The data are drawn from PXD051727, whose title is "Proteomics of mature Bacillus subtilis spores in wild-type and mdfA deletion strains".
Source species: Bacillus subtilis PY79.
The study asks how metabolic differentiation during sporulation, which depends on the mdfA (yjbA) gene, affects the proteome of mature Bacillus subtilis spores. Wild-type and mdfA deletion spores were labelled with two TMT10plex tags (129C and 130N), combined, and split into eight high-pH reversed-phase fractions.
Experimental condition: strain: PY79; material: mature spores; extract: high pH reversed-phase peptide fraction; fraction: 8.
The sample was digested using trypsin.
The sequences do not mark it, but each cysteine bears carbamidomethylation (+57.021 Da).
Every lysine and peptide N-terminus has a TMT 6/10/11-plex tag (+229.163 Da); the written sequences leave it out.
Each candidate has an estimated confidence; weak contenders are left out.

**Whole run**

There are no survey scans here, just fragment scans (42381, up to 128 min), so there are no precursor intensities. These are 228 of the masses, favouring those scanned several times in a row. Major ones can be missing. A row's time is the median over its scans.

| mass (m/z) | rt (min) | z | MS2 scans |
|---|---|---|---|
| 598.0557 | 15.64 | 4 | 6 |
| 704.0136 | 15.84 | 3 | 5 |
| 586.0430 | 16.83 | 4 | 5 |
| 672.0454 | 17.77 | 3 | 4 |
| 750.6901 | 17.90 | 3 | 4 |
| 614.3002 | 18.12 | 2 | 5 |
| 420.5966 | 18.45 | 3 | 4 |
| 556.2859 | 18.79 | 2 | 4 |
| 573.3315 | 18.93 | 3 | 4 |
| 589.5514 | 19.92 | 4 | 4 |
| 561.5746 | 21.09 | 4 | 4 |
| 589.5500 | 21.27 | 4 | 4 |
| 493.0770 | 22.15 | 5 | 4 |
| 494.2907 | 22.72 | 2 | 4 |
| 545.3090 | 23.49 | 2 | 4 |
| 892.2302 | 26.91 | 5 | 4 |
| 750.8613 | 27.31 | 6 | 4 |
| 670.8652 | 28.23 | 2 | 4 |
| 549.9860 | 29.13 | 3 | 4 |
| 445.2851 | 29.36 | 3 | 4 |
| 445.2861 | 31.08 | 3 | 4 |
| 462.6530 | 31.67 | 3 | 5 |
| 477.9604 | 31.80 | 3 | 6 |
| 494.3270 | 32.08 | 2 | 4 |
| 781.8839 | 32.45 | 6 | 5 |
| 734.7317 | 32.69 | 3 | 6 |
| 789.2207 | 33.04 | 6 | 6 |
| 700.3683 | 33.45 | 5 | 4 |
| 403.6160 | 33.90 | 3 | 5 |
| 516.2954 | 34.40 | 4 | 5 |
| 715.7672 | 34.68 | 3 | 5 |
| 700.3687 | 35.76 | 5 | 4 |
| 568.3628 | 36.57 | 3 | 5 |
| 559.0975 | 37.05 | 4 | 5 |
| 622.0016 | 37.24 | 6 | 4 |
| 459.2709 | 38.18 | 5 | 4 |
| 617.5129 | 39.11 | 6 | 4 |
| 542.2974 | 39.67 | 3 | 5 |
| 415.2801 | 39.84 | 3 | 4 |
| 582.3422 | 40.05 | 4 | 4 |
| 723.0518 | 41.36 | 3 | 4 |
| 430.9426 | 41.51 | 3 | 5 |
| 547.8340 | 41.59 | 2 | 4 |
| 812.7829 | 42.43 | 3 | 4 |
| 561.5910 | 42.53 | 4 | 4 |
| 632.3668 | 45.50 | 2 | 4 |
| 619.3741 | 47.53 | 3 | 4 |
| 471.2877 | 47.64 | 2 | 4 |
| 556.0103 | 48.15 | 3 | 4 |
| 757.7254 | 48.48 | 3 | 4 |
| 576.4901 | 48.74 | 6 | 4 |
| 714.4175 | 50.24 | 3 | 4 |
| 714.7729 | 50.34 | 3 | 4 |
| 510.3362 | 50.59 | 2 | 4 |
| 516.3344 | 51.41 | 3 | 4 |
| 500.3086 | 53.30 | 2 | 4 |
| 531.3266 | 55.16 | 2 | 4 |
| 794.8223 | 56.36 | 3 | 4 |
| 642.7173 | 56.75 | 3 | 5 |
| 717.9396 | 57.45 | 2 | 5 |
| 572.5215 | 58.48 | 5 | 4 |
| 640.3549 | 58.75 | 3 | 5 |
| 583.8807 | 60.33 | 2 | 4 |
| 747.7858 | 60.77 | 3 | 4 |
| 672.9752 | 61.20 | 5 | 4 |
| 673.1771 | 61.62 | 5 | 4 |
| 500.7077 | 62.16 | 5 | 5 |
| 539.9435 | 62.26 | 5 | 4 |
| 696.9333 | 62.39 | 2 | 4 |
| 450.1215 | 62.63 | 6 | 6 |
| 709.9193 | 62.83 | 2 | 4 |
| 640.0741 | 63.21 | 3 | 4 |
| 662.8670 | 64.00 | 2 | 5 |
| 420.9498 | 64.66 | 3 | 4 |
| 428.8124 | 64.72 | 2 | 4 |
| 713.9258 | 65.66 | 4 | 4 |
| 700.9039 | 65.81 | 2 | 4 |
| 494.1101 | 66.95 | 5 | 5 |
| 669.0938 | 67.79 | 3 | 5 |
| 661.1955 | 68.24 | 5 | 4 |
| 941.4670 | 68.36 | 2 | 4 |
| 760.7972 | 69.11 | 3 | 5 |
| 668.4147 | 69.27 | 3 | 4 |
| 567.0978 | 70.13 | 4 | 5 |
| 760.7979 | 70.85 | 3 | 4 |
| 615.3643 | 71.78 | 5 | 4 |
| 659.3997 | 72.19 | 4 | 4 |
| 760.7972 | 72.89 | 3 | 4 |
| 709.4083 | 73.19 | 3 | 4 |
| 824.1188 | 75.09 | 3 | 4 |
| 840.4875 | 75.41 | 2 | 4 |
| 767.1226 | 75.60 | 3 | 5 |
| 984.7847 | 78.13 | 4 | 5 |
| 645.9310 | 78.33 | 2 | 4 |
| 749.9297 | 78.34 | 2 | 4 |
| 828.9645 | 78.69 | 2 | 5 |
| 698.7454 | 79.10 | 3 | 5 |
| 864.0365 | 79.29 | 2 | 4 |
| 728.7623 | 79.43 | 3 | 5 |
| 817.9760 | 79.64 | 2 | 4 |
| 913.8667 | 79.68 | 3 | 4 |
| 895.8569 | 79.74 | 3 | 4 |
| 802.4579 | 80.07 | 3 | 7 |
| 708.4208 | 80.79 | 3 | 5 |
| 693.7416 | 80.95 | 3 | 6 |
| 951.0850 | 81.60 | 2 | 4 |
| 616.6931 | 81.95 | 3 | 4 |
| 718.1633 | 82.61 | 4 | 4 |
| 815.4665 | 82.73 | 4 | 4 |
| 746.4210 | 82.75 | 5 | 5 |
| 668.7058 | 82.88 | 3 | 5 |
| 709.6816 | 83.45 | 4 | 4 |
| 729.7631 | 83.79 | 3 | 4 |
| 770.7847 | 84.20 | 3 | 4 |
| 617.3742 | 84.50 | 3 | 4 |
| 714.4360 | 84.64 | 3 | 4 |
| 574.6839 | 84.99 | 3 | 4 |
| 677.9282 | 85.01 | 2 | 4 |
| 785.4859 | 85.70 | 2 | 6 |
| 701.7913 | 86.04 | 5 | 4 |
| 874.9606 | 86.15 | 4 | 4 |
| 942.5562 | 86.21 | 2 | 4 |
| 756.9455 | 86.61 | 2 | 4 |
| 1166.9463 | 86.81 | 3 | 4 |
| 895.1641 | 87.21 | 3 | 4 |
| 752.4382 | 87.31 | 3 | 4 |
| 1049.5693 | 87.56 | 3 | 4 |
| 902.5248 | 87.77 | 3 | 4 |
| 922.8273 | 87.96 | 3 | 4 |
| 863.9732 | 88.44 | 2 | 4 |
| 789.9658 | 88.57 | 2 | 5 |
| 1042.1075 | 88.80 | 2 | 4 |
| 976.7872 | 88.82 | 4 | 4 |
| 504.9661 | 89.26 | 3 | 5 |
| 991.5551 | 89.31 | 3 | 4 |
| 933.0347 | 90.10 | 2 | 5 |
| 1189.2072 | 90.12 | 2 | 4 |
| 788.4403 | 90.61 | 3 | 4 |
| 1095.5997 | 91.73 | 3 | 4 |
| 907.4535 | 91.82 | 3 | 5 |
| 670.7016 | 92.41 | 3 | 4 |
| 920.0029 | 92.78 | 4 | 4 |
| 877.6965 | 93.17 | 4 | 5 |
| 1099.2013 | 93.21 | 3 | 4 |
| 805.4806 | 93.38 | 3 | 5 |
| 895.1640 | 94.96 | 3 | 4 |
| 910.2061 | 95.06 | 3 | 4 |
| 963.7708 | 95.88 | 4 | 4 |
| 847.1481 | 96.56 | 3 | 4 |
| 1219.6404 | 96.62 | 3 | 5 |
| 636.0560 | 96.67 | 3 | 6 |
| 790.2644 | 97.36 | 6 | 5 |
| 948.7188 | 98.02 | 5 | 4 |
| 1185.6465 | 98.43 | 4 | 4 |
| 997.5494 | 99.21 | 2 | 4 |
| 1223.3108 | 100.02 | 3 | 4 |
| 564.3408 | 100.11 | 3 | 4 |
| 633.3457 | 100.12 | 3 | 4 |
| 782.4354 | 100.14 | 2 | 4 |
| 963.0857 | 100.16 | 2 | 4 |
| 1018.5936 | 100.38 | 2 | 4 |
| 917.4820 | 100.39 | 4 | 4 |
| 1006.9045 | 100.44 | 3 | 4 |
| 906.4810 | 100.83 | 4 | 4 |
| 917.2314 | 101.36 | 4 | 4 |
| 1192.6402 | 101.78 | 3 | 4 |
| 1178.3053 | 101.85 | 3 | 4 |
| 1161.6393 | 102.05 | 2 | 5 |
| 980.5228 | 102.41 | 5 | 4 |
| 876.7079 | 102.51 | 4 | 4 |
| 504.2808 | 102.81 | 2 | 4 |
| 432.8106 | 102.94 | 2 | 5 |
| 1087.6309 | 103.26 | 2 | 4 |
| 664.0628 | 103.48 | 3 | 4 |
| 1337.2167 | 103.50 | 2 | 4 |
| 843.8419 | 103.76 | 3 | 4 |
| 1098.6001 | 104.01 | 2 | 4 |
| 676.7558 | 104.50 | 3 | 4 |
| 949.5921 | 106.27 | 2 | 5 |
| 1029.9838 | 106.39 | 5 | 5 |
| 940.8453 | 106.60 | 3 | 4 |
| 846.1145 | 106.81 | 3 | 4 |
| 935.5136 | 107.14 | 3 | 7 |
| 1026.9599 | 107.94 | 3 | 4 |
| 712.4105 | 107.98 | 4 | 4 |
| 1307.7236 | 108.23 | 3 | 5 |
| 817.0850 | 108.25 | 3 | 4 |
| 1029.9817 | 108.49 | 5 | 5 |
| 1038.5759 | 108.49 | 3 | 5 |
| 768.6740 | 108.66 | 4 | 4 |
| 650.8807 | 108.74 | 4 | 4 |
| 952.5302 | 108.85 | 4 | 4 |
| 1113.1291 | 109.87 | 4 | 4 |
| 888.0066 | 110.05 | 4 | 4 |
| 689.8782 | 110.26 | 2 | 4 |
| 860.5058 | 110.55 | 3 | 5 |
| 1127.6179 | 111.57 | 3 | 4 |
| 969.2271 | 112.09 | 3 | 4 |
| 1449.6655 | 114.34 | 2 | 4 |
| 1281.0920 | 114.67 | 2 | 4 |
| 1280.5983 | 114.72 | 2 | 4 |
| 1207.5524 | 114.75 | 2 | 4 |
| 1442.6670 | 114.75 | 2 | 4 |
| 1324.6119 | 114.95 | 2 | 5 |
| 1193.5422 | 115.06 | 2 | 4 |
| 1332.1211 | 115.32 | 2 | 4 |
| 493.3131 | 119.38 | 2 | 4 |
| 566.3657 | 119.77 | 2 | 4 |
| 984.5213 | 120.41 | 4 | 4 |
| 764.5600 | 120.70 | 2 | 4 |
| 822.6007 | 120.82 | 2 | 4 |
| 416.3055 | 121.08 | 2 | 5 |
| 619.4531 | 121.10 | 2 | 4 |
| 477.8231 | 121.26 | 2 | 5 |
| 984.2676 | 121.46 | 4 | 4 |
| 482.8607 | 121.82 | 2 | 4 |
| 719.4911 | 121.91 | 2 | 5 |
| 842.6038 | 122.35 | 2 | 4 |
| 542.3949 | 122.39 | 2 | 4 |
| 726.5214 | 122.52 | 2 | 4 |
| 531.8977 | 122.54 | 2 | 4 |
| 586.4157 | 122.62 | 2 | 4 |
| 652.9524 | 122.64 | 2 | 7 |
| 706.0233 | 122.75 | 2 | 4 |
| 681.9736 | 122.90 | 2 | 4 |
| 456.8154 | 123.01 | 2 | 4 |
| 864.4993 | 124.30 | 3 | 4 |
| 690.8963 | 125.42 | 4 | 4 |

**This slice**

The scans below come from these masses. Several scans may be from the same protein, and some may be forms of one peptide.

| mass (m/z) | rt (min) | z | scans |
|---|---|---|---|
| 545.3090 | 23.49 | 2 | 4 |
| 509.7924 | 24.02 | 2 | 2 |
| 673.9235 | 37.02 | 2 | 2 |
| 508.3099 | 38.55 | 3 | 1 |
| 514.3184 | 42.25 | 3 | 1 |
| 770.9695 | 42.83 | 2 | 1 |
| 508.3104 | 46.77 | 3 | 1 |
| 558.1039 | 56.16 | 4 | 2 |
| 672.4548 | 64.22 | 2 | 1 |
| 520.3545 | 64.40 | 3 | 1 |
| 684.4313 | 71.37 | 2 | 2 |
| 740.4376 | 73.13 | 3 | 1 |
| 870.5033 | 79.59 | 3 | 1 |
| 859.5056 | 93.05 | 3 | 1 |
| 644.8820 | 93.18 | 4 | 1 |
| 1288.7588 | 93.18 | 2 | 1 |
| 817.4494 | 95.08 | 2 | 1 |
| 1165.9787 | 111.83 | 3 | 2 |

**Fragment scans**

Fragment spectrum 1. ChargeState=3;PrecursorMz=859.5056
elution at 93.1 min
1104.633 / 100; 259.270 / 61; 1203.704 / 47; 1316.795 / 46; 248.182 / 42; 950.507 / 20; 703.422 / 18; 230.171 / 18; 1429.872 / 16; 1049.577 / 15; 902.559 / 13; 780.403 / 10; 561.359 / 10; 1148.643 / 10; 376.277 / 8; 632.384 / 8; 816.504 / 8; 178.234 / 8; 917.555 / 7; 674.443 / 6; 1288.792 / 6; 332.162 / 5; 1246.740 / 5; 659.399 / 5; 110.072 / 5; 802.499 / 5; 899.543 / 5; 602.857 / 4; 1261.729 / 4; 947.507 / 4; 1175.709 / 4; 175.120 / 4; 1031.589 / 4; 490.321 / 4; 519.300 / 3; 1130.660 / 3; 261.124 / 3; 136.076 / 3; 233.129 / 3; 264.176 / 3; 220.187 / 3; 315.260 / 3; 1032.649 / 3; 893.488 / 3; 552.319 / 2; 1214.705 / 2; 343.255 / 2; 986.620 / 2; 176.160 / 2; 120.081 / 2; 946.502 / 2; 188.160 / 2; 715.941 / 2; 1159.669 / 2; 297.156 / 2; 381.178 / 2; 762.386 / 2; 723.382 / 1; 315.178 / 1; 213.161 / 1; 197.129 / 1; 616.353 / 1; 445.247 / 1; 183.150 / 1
Identified fragments: y1 at 376.28, y2 at 490.32, y3 at 561.36, y4 at 674.44, y5 at 802.50, y7 at 986.62, y9 at 1246.74, b3 at 519.30, b4 at 632.38, b5 at 703.42, b6 at 816.50, b7 at 917.56, b8 at 1031.59, b9 at 1130.66, b7-H2O at 899.54, immonium Y at 136.08, whole tag at 230.17
Putative peptide: TSTIALTNVTVPYALQIANK (99%)
Likely interfering peptide: IKSDSDVLLVVGIGGSYLGAR [z=3] - y1 at 175.12, y7 at 723.38, y8 at 780.40, y9 at 893.49, y10 at 950.51, y11 at 1049.58, b6 at 1104.63, y12 at 1148.64, b7 at 1203.70, y13 at 1261.73, b8 at 1316.80, b9 at 1429.87

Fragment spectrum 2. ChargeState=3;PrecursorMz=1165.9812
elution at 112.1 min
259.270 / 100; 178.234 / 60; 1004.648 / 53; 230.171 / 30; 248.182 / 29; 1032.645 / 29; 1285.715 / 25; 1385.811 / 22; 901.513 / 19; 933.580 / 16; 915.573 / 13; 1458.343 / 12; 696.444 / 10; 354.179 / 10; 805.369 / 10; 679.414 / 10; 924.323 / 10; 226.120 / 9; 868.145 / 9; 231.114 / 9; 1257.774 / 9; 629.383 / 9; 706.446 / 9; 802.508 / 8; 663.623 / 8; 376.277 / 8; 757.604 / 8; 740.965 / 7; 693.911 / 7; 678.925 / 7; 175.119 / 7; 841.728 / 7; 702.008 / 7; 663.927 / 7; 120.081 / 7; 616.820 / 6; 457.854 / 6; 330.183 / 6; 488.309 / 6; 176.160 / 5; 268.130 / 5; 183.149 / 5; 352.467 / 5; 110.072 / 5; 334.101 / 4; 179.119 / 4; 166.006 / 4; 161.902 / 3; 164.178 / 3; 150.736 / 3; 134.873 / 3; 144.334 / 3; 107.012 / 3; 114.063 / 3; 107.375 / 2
Identified fragments: y1 at 175.12, y8 at 901.51, y12 at 1285.72, b6 at 933.58, b7 at 1032.65, b9^2+ at 629.38, b10 at 1385.81, b6-H2O at 915.57, a7 at 1004.65, internal PQQ at 354.18, immonium F at 120.08, whole tag at 230.17
Putative peptide: RLTIGYVPQQISSFNAGFPSTVLELVQSGR selected as M+2 (55%)

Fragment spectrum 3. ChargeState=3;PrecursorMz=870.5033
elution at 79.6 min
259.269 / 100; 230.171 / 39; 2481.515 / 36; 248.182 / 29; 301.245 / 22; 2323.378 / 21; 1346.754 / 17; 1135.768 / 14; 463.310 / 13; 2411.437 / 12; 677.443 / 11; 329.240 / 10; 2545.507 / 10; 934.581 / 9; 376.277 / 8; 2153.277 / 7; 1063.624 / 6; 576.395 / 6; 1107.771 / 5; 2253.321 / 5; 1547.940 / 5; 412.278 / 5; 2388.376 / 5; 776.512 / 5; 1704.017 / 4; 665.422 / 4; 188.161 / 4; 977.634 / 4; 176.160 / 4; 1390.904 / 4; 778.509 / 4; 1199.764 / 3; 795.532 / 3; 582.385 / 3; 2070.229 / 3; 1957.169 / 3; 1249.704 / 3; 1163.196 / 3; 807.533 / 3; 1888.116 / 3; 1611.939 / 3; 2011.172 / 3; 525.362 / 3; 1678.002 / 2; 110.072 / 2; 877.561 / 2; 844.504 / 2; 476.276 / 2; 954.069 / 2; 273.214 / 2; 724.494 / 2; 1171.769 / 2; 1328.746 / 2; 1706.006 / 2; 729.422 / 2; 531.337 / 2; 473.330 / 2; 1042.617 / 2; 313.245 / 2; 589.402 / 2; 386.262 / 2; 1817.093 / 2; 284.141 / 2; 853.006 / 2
Identified fragments: y1 at 376.28, y2 at 463.31, y3 at 576.40, y4 at 677.44, y5 at 776.51, y6 at 877.56, y7 at 934.58, y8 at 1063.62, y9 at 1249.70, y10 at 1346.75, y11 at 1704.02, y12 at 1817.09, b1 at 329.24, b2 at 476.28, y10-H2O at 1328.75, y14-CH4SO at 1957.17, b2-CH4SO at 412.28, b3-CH4SO at 525.36, b4-CH4SO at 582.39, b5-CH4SO at 729.42, b7-CH4SO at 1199.76, b10-CH4SO at 1611.94, a1 at 301.25, whole tag at 230.17
Putative peptide: VM[+15.9949]LGM[+15.9949]LKPWEGTVTISK (99%)

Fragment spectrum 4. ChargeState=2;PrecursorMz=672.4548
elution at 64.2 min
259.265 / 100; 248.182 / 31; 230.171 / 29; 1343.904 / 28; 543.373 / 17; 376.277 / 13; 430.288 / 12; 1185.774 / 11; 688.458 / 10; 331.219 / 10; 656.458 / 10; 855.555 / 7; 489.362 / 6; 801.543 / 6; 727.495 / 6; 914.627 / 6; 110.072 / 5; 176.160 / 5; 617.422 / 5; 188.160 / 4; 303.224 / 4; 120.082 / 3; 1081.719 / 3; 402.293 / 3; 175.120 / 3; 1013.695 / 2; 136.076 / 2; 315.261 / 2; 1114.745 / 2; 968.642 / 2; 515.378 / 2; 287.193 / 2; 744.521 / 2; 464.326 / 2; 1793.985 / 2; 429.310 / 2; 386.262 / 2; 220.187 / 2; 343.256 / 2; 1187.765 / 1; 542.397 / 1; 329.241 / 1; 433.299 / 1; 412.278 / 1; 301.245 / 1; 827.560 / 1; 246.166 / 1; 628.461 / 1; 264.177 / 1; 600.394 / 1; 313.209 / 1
Identified fragments: y1 at 376.28, y2 at 489.36, y3 at 617.42, y4 at 688.46, y5 at 801.54, y6 at 914.63, y7 at 1013.70, b1 at 331.22, b2 at 430.29, b3 at 543.37, b4 at 656.46, b5 at 727.50, b6 at 855.56, b7 at 968.64, y3-NH3 at 600.39, b2-H2O at 412.28, a1 at 303.22, a2 at 402.29, a3 at 515.38, a4 at 628.46, a6 at 827.56, prec at 1343.90, whole tag at 230.17
Putative peptide: TVLIAQIK (99%)

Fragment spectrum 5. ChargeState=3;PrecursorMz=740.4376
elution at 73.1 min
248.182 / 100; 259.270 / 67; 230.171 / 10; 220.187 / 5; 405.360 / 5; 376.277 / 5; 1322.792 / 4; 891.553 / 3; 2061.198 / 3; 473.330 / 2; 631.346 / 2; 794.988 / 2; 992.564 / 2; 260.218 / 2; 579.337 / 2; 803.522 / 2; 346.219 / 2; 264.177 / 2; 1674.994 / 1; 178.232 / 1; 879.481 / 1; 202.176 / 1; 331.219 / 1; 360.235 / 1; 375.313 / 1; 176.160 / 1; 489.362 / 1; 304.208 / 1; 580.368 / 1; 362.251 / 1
Identified fragments: y1 at 376.28, y2 at 473.33, y10^2+ at 794.99, b4 at 631.35, whole tag at 230.17
Putative peptide: MAAQIGAQFLEKPK (60%)
Likely interfering peptide: TFTVSNLIK [z=2] - y2 at 489.36, b3 at 579.34, y5 at 803.52, b6 at 879.48, b7 at 992.56

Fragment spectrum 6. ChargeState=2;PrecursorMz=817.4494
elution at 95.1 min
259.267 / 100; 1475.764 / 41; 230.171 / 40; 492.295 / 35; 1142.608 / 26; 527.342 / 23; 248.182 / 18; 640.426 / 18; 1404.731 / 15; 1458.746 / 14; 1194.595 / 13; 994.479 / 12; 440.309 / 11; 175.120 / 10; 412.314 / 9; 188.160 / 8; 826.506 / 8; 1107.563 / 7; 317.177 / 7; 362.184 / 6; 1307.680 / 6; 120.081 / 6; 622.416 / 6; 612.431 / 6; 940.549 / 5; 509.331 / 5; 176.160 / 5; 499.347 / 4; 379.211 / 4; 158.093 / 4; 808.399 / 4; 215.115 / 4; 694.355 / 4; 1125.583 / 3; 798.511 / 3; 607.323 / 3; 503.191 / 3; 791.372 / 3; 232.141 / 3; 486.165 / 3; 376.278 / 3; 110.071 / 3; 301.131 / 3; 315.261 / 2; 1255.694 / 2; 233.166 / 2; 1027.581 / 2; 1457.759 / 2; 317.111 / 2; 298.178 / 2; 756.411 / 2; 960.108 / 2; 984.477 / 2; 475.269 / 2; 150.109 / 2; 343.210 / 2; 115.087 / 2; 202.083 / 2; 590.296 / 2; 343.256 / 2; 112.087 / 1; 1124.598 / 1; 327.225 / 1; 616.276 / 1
Identified fragments: y1 at 175.12, y2 at 232.14, y3 at 379.21, y4 at 492.30, y5 at 607.32, y6 at 694.36, y7 at 808.40, y8 at 994.48, y9 at 1107.56, y10 at 1194.60, y11 at 1307.68, b1 at 327.23, b2 at 440.31, b3 at 527.34, b4 at 640.43, b5 at 826.51, b6 at 940.55, b7 at 1027.58, b8 at 1142.61, b9 at 1255.69, y1-NH3 at 158.09, y2-NH3 at 215.12, y3-NH3 at 362.18, y4-NH3 at 475.27, y5-NH3 at 590.30, y7-NH3 at 791.37, b3-H2O at 509.33, b4-H2O at 622.42, b8-H2O at 1124.60, b8-NH3 at 1125.58, a2 at 412.31, a3 at 499.35, a4 at 612.43, a5 at 798.51, internal NS at 202.08, internal WN at 301.13, internal NSD at 317.11, internal WNSD at 503.19, immonium R-NH3 at 112.09, immonium F at 120.08, whole tag at 230.17
Putative peptide: PLSIWNSDIFGR (99%)

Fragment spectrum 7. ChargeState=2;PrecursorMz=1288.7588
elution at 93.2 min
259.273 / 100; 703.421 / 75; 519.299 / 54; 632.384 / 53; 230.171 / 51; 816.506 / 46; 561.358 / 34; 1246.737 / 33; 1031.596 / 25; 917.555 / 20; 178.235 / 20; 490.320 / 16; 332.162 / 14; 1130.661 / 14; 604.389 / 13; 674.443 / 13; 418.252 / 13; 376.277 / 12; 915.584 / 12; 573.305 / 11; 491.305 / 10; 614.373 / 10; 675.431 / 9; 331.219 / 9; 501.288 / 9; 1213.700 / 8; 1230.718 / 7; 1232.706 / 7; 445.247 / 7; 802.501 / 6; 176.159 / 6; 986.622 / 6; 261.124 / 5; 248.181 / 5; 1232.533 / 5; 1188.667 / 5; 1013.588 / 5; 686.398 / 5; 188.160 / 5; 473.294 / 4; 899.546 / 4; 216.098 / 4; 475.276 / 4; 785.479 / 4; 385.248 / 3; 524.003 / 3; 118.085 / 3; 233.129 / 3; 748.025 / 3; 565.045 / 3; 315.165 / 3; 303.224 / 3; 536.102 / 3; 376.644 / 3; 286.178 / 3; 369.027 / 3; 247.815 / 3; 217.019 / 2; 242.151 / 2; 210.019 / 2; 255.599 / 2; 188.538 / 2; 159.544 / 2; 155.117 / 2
The same neutral mass as scan 1, at another charge and at about the same time. Recurring here: that scan's b9, y1, y2, y3, y4, y5, y7 and y9.
Identified fragments: y1 at 376.28, y2 at 490.32, y3 at 561.36, y4 at 674.44, y5 at 802.50, y6 at 915.58, y7 at 986.62, y9 at 1246.74, b1 at 331.22, b2 at 418.25, b3 at 519.30, b4 at 632.38, b5 at 703.42, b6 at 816.51, b7 at 917.56, b8 at 1031.60, b9 at 1130.66, y2-NH3 at 473.29, y5-NH3 at 785.48, b3-H2O at 501.29, b4-H2O at 614.37, b7-H2O at 899.55, b8-H2O at 1013.59, b10-H2O at 1213.70, a1 at 303.22, a3 at 491.31, a4 at 604.39, internal TN at 216.10, internal PY-CO at 233.13, internal LQ at 242.15, internal PY at 261.12, internal TIA at 286.18, internal TNV at 315.17, internal PYA at 332.16, internal PYAL at 445.25, internal PYALQ at 573.31, whole tag at 230.17
Putative peptide: TSTIALTNVTVPYALQIANK (99%)

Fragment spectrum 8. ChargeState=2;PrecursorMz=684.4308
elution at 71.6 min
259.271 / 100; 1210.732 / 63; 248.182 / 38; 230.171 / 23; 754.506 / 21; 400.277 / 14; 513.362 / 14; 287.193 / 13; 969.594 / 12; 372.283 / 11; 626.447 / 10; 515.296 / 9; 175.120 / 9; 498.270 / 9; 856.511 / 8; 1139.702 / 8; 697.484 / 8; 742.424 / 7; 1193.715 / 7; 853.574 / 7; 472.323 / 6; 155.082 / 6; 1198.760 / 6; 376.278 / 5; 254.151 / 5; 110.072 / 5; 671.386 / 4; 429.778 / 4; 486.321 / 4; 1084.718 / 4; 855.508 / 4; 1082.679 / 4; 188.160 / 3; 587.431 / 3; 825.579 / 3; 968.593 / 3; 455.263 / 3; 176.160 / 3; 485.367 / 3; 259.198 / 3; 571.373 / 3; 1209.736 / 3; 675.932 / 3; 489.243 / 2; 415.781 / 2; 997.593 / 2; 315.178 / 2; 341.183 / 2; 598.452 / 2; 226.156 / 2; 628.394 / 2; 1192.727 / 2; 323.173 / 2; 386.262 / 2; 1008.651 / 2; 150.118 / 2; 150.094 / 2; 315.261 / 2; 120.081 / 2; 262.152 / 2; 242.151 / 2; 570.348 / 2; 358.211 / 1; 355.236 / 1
Identified fragments: y1 at 175.12, y2 at 262.15, y5 at 515.30, y7 at 671.39, y8 at 742.42, y9 at 855.51, y10 at 968.59, b1 at 287.19, b2 at 400.28, b3 at 513.36, b4 at 626.45, b5 at 697.48, b6 at 754.51, b7 at 853.57, y5-NH3 at 498.27, a1 at 259.20, a2 at 372.28, a3 at 485.37, a4 at 598.45, a7 at 825.58, internal LAG at 242.15, internal GVP at 254.15, internal PGVS at 341.18, internal LLAG at 355.24, whole tag at 230.17
Putative peptide: GILLAGVPGVSR (99%)

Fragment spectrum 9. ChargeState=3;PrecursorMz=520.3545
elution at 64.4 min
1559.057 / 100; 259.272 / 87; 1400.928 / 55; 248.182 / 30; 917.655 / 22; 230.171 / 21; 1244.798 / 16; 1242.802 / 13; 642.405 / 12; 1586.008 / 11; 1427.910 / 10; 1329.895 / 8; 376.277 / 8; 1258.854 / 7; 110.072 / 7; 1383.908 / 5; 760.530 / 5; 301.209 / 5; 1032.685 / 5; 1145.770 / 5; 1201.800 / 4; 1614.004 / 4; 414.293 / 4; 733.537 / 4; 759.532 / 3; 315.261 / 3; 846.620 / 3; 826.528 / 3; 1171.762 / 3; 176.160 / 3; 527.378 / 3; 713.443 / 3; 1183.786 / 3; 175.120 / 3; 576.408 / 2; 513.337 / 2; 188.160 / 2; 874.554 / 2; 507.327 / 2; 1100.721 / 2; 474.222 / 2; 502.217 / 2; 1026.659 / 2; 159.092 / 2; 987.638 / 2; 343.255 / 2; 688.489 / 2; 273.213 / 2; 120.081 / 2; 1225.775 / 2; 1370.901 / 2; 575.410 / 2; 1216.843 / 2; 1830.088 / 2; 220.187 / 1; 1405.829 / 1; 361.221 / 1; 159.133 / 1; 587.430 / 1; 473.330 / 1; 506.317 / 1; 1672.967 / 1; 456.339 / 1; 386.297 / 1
Identified fragments: y1 at 376.28, y2 at 733.54, y3 at 846.62, y4 at 917.66, y5 at 1032.69, y6 at 1145.77, y7 at 1258.85, b1 at 301.21, b2 at 414.29, b3 at 527.38, b4 at 642.41, b5 at 713.44, b6 at 826.53, b7 at 1183.79, a1 at 273.21, a2 at 386.30, prec at 1559.06, whole tag at 230.17
Putative peptide: ALLDAIKK (99%)

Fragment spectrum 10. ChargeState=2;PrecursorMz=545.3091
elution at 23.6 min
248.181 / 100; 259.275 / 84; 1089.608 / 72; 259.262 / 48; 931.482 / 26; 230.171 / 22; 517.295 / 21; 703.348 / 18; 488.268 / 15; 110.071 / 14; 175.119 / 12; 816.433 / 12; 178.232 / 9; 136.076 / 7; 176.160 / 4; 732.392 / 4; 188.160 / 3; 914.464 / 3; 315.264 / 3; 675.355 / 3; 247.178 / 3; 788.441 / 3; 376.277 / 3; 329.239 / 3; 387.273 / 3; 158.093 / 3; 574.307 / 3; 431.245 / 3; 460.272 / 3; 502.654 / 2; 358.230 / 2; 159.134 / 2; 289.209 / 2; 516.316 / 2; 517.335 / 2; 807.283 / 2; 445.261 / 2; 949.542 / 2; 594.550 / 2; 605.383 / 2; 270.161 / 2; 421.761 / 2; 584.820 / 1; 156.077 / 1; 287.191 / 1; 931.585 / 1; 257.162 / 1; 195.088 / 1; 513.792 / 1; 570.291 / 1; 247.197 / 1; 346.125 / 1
Identified fragments: y1 at 175.12, y3 at 387.27, y4 at 516.32, y6 at 732.39, b1 at 358.23, b2 at 445.26, b3 at 574.31, b4 at 703.35, b5 at 816.43, y1-NH3 at 158.09, y2-NH3 at 257.16, a4 at 675.36, a5 at 788.44, prec at 1089.61, whole tag at 230.17
Putative peptide: QSEELVR (90%)

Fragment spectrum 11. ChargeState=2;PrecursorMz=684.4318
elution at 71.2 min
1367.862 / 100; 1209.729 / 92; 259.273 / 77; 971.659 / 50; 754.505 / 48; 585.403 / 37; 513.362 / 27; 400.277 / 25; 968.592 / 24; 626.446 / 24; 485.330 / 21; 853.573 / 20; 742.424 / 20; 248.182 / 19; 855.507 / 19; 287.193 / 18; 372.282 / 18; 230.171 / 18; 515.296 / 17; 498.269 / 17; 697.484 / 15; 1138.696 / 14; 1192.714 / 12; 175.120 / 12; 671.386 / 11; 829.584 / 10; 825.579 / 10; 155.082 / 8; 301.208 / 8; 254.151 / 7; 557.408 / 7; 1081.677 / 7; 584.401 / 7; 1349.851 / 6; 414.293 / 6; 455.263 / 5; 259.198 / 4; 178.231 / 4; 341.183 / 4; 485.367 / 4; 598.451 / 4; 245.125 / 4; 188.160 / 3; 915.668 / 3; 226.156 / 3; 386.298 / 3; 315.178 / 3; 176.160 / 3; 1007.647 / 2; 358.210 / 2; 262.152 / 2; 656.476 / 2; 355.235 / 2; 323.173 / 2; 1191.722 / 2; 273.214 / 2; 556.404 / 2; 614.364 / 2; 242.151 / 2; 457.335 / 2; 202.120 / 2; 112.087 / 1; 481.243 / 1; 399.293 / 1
The same precursor as scan 8 and at about the same time. Shared peaks include scan 8's b7, y1, y2, y5, y7, y8, y9 and y10.
Identified fragments: y1 at 175.12, y2 at 262.15, y5 at 515.30, y6 at 614.36, y7 at 671.39, y8 at 742.42, y9 at 855.51, y10 at 968.59, y11 at 1081.68, b1 at 287.19, b2 at 400.28, b3 at 513.36, b4 at 626.45, b5 at 697.48, b6 at 754.51, b7 at 853.57, b9 at 1007.65, y2-NH3 at 245.13, y5-NH3 at 498.27, a1 at 259.20, a2 at 372.28, a3 at 485.37, a4 at 598.45, a7 at 825.58, prec at 1367.86, internal LAG at 242.15, internal GVP at 254.15, internal PGVS at 341.18, internal LLAG at 355.24, immonium R-NH3 at 112.09, whole tag at 230.17
Putative peptide: GILLAGVPGVSR (99%)

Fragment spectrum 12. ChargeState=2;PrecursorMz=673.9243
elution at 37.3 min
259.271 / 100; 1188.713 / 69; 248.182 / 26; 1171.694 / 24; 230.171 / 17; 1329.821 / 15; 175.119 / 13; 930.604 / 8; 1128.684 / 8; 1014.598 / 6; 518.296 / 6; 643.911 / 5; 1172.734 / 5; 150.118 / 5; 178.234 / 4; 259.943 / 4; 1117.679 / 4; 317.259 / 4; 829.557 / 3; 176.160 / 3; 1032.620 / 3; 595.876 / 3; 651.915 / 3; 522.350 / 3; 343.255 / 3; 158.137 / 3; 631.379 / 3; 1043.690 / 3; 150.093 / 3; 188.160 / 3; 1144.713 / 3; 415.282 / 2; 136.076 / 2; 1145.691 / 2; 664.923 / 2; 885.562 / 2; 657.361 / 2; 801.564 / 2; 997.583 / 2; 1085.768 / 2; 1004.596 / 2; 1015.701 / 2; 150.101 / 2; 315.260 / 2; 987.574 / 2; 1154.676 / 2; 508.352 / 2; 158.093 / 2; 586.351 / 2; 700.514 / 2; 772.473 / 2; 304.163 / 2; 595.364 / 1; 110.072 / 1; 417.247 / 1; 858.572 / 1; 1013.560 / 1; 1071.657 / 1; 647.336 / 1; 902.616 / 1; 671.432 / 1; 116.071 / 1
Identified fragments: y1 at 175.12, y2 at 304.16, y3 at 417.25, y4 at 518.30, y5 at 647.34, y6 at 1004.60, b1 at 343.26, b2 at 700.51, b3 at 829.56, b4 at 930.60, b5 at 1043.69, b5^2+ at 522.35, b6 at 1172.73, y1-NH3 at 158.09, y6-NH3 at 987.57, a1 at 315.26, a3 at 801.56, a4 at 902.62, a5 at 1015.70, prec-H2O^2+ at 664.92, whole tag at 230.17
Putative peptide: LKETLER (90%)

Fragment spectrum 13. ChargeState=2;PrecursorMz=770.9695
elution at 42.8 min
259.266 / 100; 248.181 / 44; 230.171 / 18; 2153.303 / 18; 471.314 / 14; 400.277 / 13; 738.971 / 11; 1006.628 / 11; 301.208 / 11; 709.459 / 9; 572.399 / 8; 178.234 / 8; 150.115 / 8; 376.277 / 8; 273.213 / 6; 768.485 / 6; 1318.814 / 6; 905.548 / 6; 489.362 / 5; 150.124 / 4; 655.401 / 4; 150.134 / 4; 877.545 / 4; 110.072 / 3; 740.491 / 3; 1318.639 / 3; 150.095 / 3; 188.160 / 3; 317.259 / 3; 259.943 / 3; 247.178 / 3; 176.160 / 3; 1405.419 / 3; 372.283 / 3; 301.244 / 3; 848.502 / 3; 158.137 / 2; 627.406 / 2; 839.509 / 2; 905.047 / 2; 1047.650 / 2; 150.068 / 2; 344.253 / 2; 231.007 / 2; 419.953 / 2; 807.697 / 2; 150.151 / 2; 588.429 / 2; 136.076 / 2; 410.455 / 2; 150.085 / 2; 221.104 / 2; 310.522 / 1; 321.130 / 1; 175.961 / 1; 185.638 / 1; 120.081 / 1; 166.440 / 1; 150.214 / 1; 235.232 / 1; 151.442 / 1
Identified fragments: y1 at 376.28, y2 at 489.36, b1 at 301.21, b2 at 400.28, b3 at 471.31, b5 at 655.40, b6 at 768.49, b7 at 905.55, y3-CH4SO at 572.40, y4-CH4SO at 709.46, y7-CH4SO at 1006.63, a1 at 273.21, a2 at 372.28, a5 at 627.41, a6 at 740.49, a7 at 877.55, prec-CH4SO^2+ at 738.97, immonium H at 110.07, whole tag at 230.17
Putative peptide: AVAPSIHM[+15.9949]IK (99%)

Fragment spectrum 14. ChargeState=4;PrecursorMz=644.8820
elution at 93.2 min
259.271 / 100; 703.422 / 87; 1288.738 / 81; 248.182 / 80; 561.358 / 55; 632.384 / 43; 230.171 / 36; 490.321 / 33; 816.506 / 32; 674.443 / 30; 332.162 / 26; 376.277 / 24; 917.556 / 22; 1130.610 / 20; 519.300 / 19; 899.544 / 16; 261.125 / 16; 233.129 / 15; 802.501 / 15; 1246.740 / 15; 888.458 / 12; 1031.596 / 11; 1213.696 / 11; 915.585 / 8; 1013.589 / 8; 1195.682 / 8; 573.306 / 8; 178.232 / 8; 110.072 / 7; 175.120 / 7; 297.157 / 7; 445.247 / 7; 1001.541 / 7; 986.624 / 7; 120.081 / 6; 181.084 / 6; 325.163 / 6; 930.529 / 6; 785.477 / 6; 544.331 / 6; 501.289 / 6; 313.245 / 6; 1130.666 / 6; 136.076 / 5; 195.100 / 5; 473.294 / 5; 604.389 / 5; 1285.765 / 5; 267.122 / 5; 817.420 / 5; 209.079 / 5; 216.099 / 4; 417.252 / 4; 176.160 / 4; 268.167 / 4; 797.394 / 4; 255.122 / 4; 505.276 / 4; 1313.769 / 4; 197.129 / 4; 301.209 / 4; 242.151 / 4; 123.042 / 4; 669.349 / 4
Same neutral mass as scan 1, at another charge and at about the same time. Shared peaks include that scan's b9, y1, y2, y3, y4, y5, y7 and y9.
Identified fragments: y1 at 376.28, y2 at 490.32, y3 at 561.36, y4 at 674.44, y5 at 802.50, y6 at 915.59, y7 at 986.62, y9 at 1246.74, b3 at 519.30, b4 at 632.38, b5 at 703.42, b6 at 816.51, b7 at 917.56, b8 at 1031.60, b9 at 1130.67, y2-NH3 at 473.29, y3-NH3 at 544.33, y5-NH3 at 785.48, b3-H2O at 501.29, b7-H2O at 899.54, b8-H2O at 1013.59, b10-H2O at 1213.70, b11-NH3 at 1313.77, a4 at 604.39, internal VP at 197.13, internal TN at 216.10, internal PY-CO at 233.13, internal LQ at 242.15, internal PY at 261.13, internal PYA at 332.16, internal PYAL at 445.25, internal PYALQ at 573.31, immonium Y at 136.08, whole tag at 230.17
Putative peptide: TSTIALTNVTVPYALQIANK (99%)

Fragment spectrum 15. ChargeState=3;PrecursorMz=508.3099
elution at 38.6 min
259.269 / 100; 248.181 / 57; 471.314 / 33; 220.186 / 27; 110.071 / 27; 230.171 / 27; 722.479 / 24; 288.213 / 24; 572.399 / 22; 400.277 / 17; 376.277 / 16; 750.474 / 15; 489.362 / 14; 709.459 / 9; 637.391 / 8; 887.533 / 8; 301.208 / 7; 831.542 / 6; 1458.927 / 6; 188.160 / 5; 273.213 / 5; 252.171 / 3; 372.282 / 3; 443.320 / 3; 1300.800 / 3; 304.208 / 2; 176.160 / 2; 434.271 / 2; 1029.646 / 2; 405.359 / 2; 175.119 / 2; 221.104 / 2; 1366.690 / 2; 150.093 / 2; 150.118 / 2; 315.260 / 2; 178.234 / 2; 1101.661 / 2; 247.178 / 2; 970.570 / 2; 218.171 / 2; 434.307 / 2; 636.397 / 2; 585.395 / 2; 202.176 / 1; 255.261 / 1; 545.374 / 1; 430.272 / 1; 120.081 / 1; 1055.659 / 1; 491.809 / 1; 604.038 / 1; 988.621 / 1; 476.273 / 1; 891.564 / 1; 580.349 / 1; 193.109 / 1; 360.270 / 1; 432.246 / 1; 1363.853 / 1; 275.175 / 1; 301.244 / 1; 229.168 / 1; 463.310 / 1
Compared with scan 13, the neutral mass is about 18.02 Da lighter. Recurring here: scan 13's b1, b2, b3, y1 and y2. Shifted by that mass: scan 13's b5 to 637.39, b6 to 750.47, b7 to 887.53.
Identified fragments: y1 at 376.28, y2 at 489.36, y3 at 636.40, b1 at 301.21, b2 at 400.28, b3 at 471.31, b5 at 637.39, b6 at 750.47, b7 at 887.53, y3-CH4SO at 572.40, y4-CH4SO at 709.46, y6-CH4SO at 891.56, y7-CH4SO at 988.62, b8-CH4SO at 970.57, a1 at 273.21, a2 at 372.28, a3 at 443.32, a6 at 722.48, immonium H at 110.07, whole tag at 230.17
Putative peptide: AVAPS[-18.0106]IHM[+15.9949]IK (85%)

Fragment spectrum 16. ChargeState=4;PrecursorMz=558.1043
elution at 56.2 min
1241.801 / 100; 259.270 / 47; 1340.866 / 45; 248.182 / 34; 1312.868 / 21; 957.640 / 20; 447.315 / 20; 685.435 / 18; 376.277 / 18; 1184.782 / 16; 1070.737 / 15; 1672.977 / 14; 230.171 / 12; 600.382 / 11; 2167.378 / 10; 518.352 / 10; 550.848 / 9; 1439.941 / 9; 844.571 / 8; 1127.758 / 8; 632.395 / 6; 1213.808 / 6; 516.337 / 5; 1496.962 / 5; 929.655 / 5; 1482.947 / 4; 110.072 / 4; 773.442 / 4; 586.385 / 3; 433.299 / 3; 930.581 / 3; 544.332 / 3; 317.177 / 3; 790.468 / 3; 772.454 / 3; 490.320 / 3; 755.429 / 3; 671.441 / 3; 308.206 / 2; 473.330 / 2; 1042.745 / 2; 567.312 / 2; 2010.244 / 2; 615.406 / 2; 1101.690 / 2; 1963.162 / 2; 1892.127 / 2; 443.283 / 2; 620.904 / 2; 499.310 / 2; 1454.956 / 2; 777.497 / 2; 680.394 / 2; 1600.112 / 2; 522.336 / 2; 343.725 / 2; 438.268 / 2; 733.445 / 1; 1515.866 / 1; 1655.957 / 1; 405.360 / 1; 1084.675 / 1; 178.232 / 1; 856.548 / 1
Identified fragments: y1 at 376.28, y2 at 447.32, y3 at 518.35, y4 at 632.40, y5 at 733.45, y6 at 790.47, b4 at 844.57, b6 at 1070.74, b7 at 1127.76, b8 at 1184.78, b9 at 1241.80, b10 at 1340.87, b11 at 1439.94, b12 at 1496.96, y6-H2O at 772.45, y6-NH3 at 773.44, a6 at 1042.75, a9 at 1213.81, whole tag at 230.17
Putative peptide: GKVTIIGGGVVGTNAAK (99%)

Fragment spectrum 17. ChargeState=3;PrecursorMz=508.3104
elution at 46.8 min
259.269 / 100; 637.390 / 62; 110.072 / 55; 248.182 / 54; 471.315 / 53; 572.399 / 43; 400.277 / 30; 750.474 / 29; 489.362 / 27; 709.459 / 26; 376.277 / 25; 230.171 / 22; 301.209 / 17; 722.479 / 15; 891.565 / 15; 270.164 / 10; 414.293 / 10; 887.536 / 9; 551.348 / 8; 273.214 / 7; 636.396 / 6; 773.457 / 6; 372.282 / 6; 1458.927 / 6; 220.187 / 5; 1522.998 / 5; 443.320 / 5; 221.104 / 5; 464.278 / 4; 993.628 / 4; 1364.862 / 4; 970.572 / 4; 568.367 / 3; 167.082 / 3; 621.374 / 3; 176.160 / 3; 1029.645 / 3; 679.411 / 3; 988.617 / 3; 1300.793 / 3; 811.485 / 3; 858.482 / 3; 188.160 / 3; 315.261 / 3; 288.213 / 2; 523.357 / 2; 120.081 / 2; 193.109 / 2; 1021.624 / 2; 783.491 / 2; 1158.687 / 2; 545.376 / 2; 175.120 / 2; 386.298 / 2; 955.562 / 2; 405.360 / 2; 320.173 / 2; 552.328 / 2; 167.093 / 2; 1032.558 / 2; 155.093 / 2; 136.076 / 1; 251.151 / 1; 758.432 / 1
Same precursor as scan 15, but 8 min later. The peaks in common include that scan's b2, b3, b5, b6, b7, y1, y2 and y3.
Identified fragments: y1 at 376.28, y2 at 489.36, y3 at 636.40, y4 at 773.46, y6 at 955.56, b1 at 301.21, b2 at 400.28, b3 at 471.32, b4 at 568.37, b5 at 637.39, b6 at 750.47, b7 at 887.54, y3-CH4SO at 572.40, y4-CH4SO at 709.46, y6-CH4SO at 891.57, y7-CH4SO at 988.62, b8-CH4SO at 970.57, a1 at 273.21, a2 at 372.28, a3 at 443.32, a6 at 722.48, internal PS[-18.0106] at 167.08, internal IH at 251.15, internal S[-18.0106]IH at 320.17, immonium H at 110.07, whole tag at 230.17
Putative peptide: AVAPS[-18.0106]IHM[+15.9949]IK (90%)

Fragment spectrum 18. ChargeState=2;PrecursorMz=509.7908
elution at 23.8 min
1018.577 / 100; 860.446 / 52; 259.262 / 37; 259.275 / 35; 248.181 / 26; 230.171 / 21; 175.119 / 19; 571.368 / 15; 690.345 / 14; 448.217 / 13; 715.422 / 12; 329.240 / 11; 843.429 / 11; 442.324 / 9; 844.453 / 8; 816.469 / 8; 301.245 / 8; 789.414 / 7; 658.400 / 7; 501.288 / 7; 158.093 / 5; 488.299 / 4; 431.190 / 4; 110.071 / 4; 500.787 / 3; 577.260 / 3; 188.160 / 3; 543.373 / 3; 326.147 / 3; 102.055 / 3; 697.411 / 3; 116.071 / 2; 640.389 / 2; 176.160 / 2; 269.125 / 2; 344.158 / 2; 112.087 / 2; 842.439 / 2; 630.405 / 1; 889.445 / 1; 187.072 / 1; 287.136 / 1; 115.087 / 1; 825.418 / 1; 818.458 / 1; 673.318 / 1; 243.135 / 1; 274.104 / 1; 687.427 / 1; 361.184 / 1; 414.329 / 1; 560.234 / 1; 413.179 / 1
Identified fragments: y1 at 175.12, y3 at 361.18, y4 at 448.22, y5 at 577.26, y6 at 690.35, b1 at 329.24, b2 at 442.32, b3 at 571.37, b4 at 658.40, b5 at 715.42, y1-NH3 at 158.09, y2-NH3 at 287.14, y3-NH3 at 344.16, y4-NH3 at 431.19, y5-NH3 at 560.23, y6-NH3 at 673.32, b4-H2O at 640.39, b5-H2O at 697.41, a1 at 301.25, a2 at 414.33, a3 at 543.37, a4 at 630.41, a5 at 687.43, prec-H2O^2+ at 500.79, prec at 1018.58, internal ESG at 274.10, immonium E at 102.06, immonium R-NH3 at 112.09, whole tag at 230.17
Putative peptide: VLESGER (99%)

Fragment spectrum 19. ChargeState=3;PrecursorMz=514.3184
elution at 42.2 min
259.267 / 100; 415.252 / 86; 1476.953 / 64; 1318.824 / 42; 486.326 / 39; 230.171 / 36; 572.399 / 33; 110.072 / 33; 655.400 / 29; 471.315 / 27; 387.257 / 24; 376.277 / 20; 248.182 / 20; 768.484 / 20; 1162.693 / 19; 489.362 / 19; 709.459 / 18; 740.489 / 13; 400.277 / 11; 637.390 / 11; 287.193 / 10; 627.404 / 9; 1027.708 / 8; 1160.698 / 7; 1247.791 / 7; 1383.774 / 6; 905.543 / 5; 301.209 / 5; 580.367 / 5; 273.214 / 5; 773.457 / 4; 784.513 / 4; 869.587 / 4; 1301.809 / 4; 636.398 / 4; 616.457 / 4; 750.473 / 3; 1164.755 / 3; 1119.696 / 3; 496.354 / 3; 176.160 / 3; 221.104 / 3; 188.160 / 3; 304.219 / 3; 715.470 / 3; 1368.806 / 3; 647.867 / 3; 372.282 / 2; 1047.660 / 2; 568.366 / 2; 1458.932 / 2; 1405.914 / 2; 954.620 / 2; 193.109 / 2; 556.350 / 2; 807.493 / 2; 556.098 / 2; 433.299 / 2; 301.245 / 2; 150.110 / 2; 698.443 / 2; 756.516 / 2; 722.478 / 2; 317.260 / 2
The same neutral mass as scan 13, at another charge. The peaks in common include that scan's b1, b2, b3, b5, b6, b7, y1 and y2.
Identified fragments: y1 at 376.28, y2 at 489.36, y3 at 636.40, y4 at 773.46, b1 at 301.21, b2 at 400.28, b3 at 471.32, b4 at 568.37, b5 at 655.40, b6 at 768.48, b7 at 905.54, y3-CH4SO at 572.40, y4-CH4SO at 709.46, b5-H2O at 637.39, b6-H2O at 750.47, a1 at 273.21, a2 at 372.28, a5 at 627.40, a6 at 740.49, immonium H at 110.07, whole tag at 230.17
Putative peptide: AVAPSIHM[+15.9949]IK (90%)

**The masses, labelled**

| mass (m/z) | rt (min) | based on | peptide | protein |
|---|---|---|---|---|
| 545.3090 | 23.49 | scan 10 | QSEELVR | spoIVA |
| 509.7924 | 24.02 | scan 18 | VLESGER | groES |
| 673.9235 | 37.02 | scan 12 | LKETLER | spoIVA |
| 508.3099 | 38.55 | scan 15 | AVAPS[-18.0106]IHM[+15.9949]IK | spoIVA |
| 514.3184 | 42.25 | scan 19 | AVAPSIHM[+15.9949]IK | spoIVA |
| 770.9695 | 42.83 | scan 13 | AVAPSIHM[+15.9949]IK | spoIVA |
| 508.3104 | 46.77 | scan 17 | AVAPS[-18.0106]IHM[+15.9949]IK | spoIVA |
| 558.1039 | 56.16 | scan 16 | GKVTIIGGGVVGTNAAK | ald |
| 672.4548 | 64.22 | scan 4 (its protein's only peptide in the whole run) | TVLIAQIK | yxeM (rests on one peptide) |
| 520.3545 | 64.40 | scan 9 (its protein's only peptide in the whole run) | ALLDAIKK | purL (rests on one peptide) |
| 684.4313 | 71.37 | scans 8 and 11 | GILLAGVPGVSR | ald |
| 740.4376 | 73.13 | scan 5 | MAAQIGAQFLEKPK (uncertain) | ald, if the peptide is right |
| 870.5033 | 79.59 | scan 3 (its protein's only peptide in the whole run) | VM[+15.9949]LGM[+15.9949]LKPWEGTVTISK | znuC (rests on one peptide) |
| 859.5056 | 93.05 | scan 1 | TSTIALTNVTVPYALQIANK | ald |
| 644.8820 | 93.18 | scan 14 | TSTIALTNVTVPYALQIANK | ald |
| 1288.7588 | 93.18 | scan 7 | TSTIALTNVTVPYALQIANK | ald |
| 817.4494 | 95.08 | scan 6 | PLSIWNSDIFGR | spoIVA |
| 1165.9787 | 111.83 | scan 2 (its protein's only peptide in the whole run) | RLTIGYVPQQISSFNAGFPSTVLELVQSGR selected as M+2 (uncertain) | znuC, if the peptide is right (rests on one peptide) |

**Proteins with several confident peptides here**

- Scans 1, 7, 8, 11, 14 and 16: 3 peptides of Alanine dehydrogenase (ald, Q08352). These scans cover residues 155-183 and 307-326 of its 378 residues. Scan 5 may belong here too.
- Scans 6, 10, 12, 13, 15, 17 and 19: 4 peptides of Stage IV sporulation protein A (spoIVA, P35149). These scans cover residues 395-404, 420-426, 436-447 and 472-478 of its 492 residues.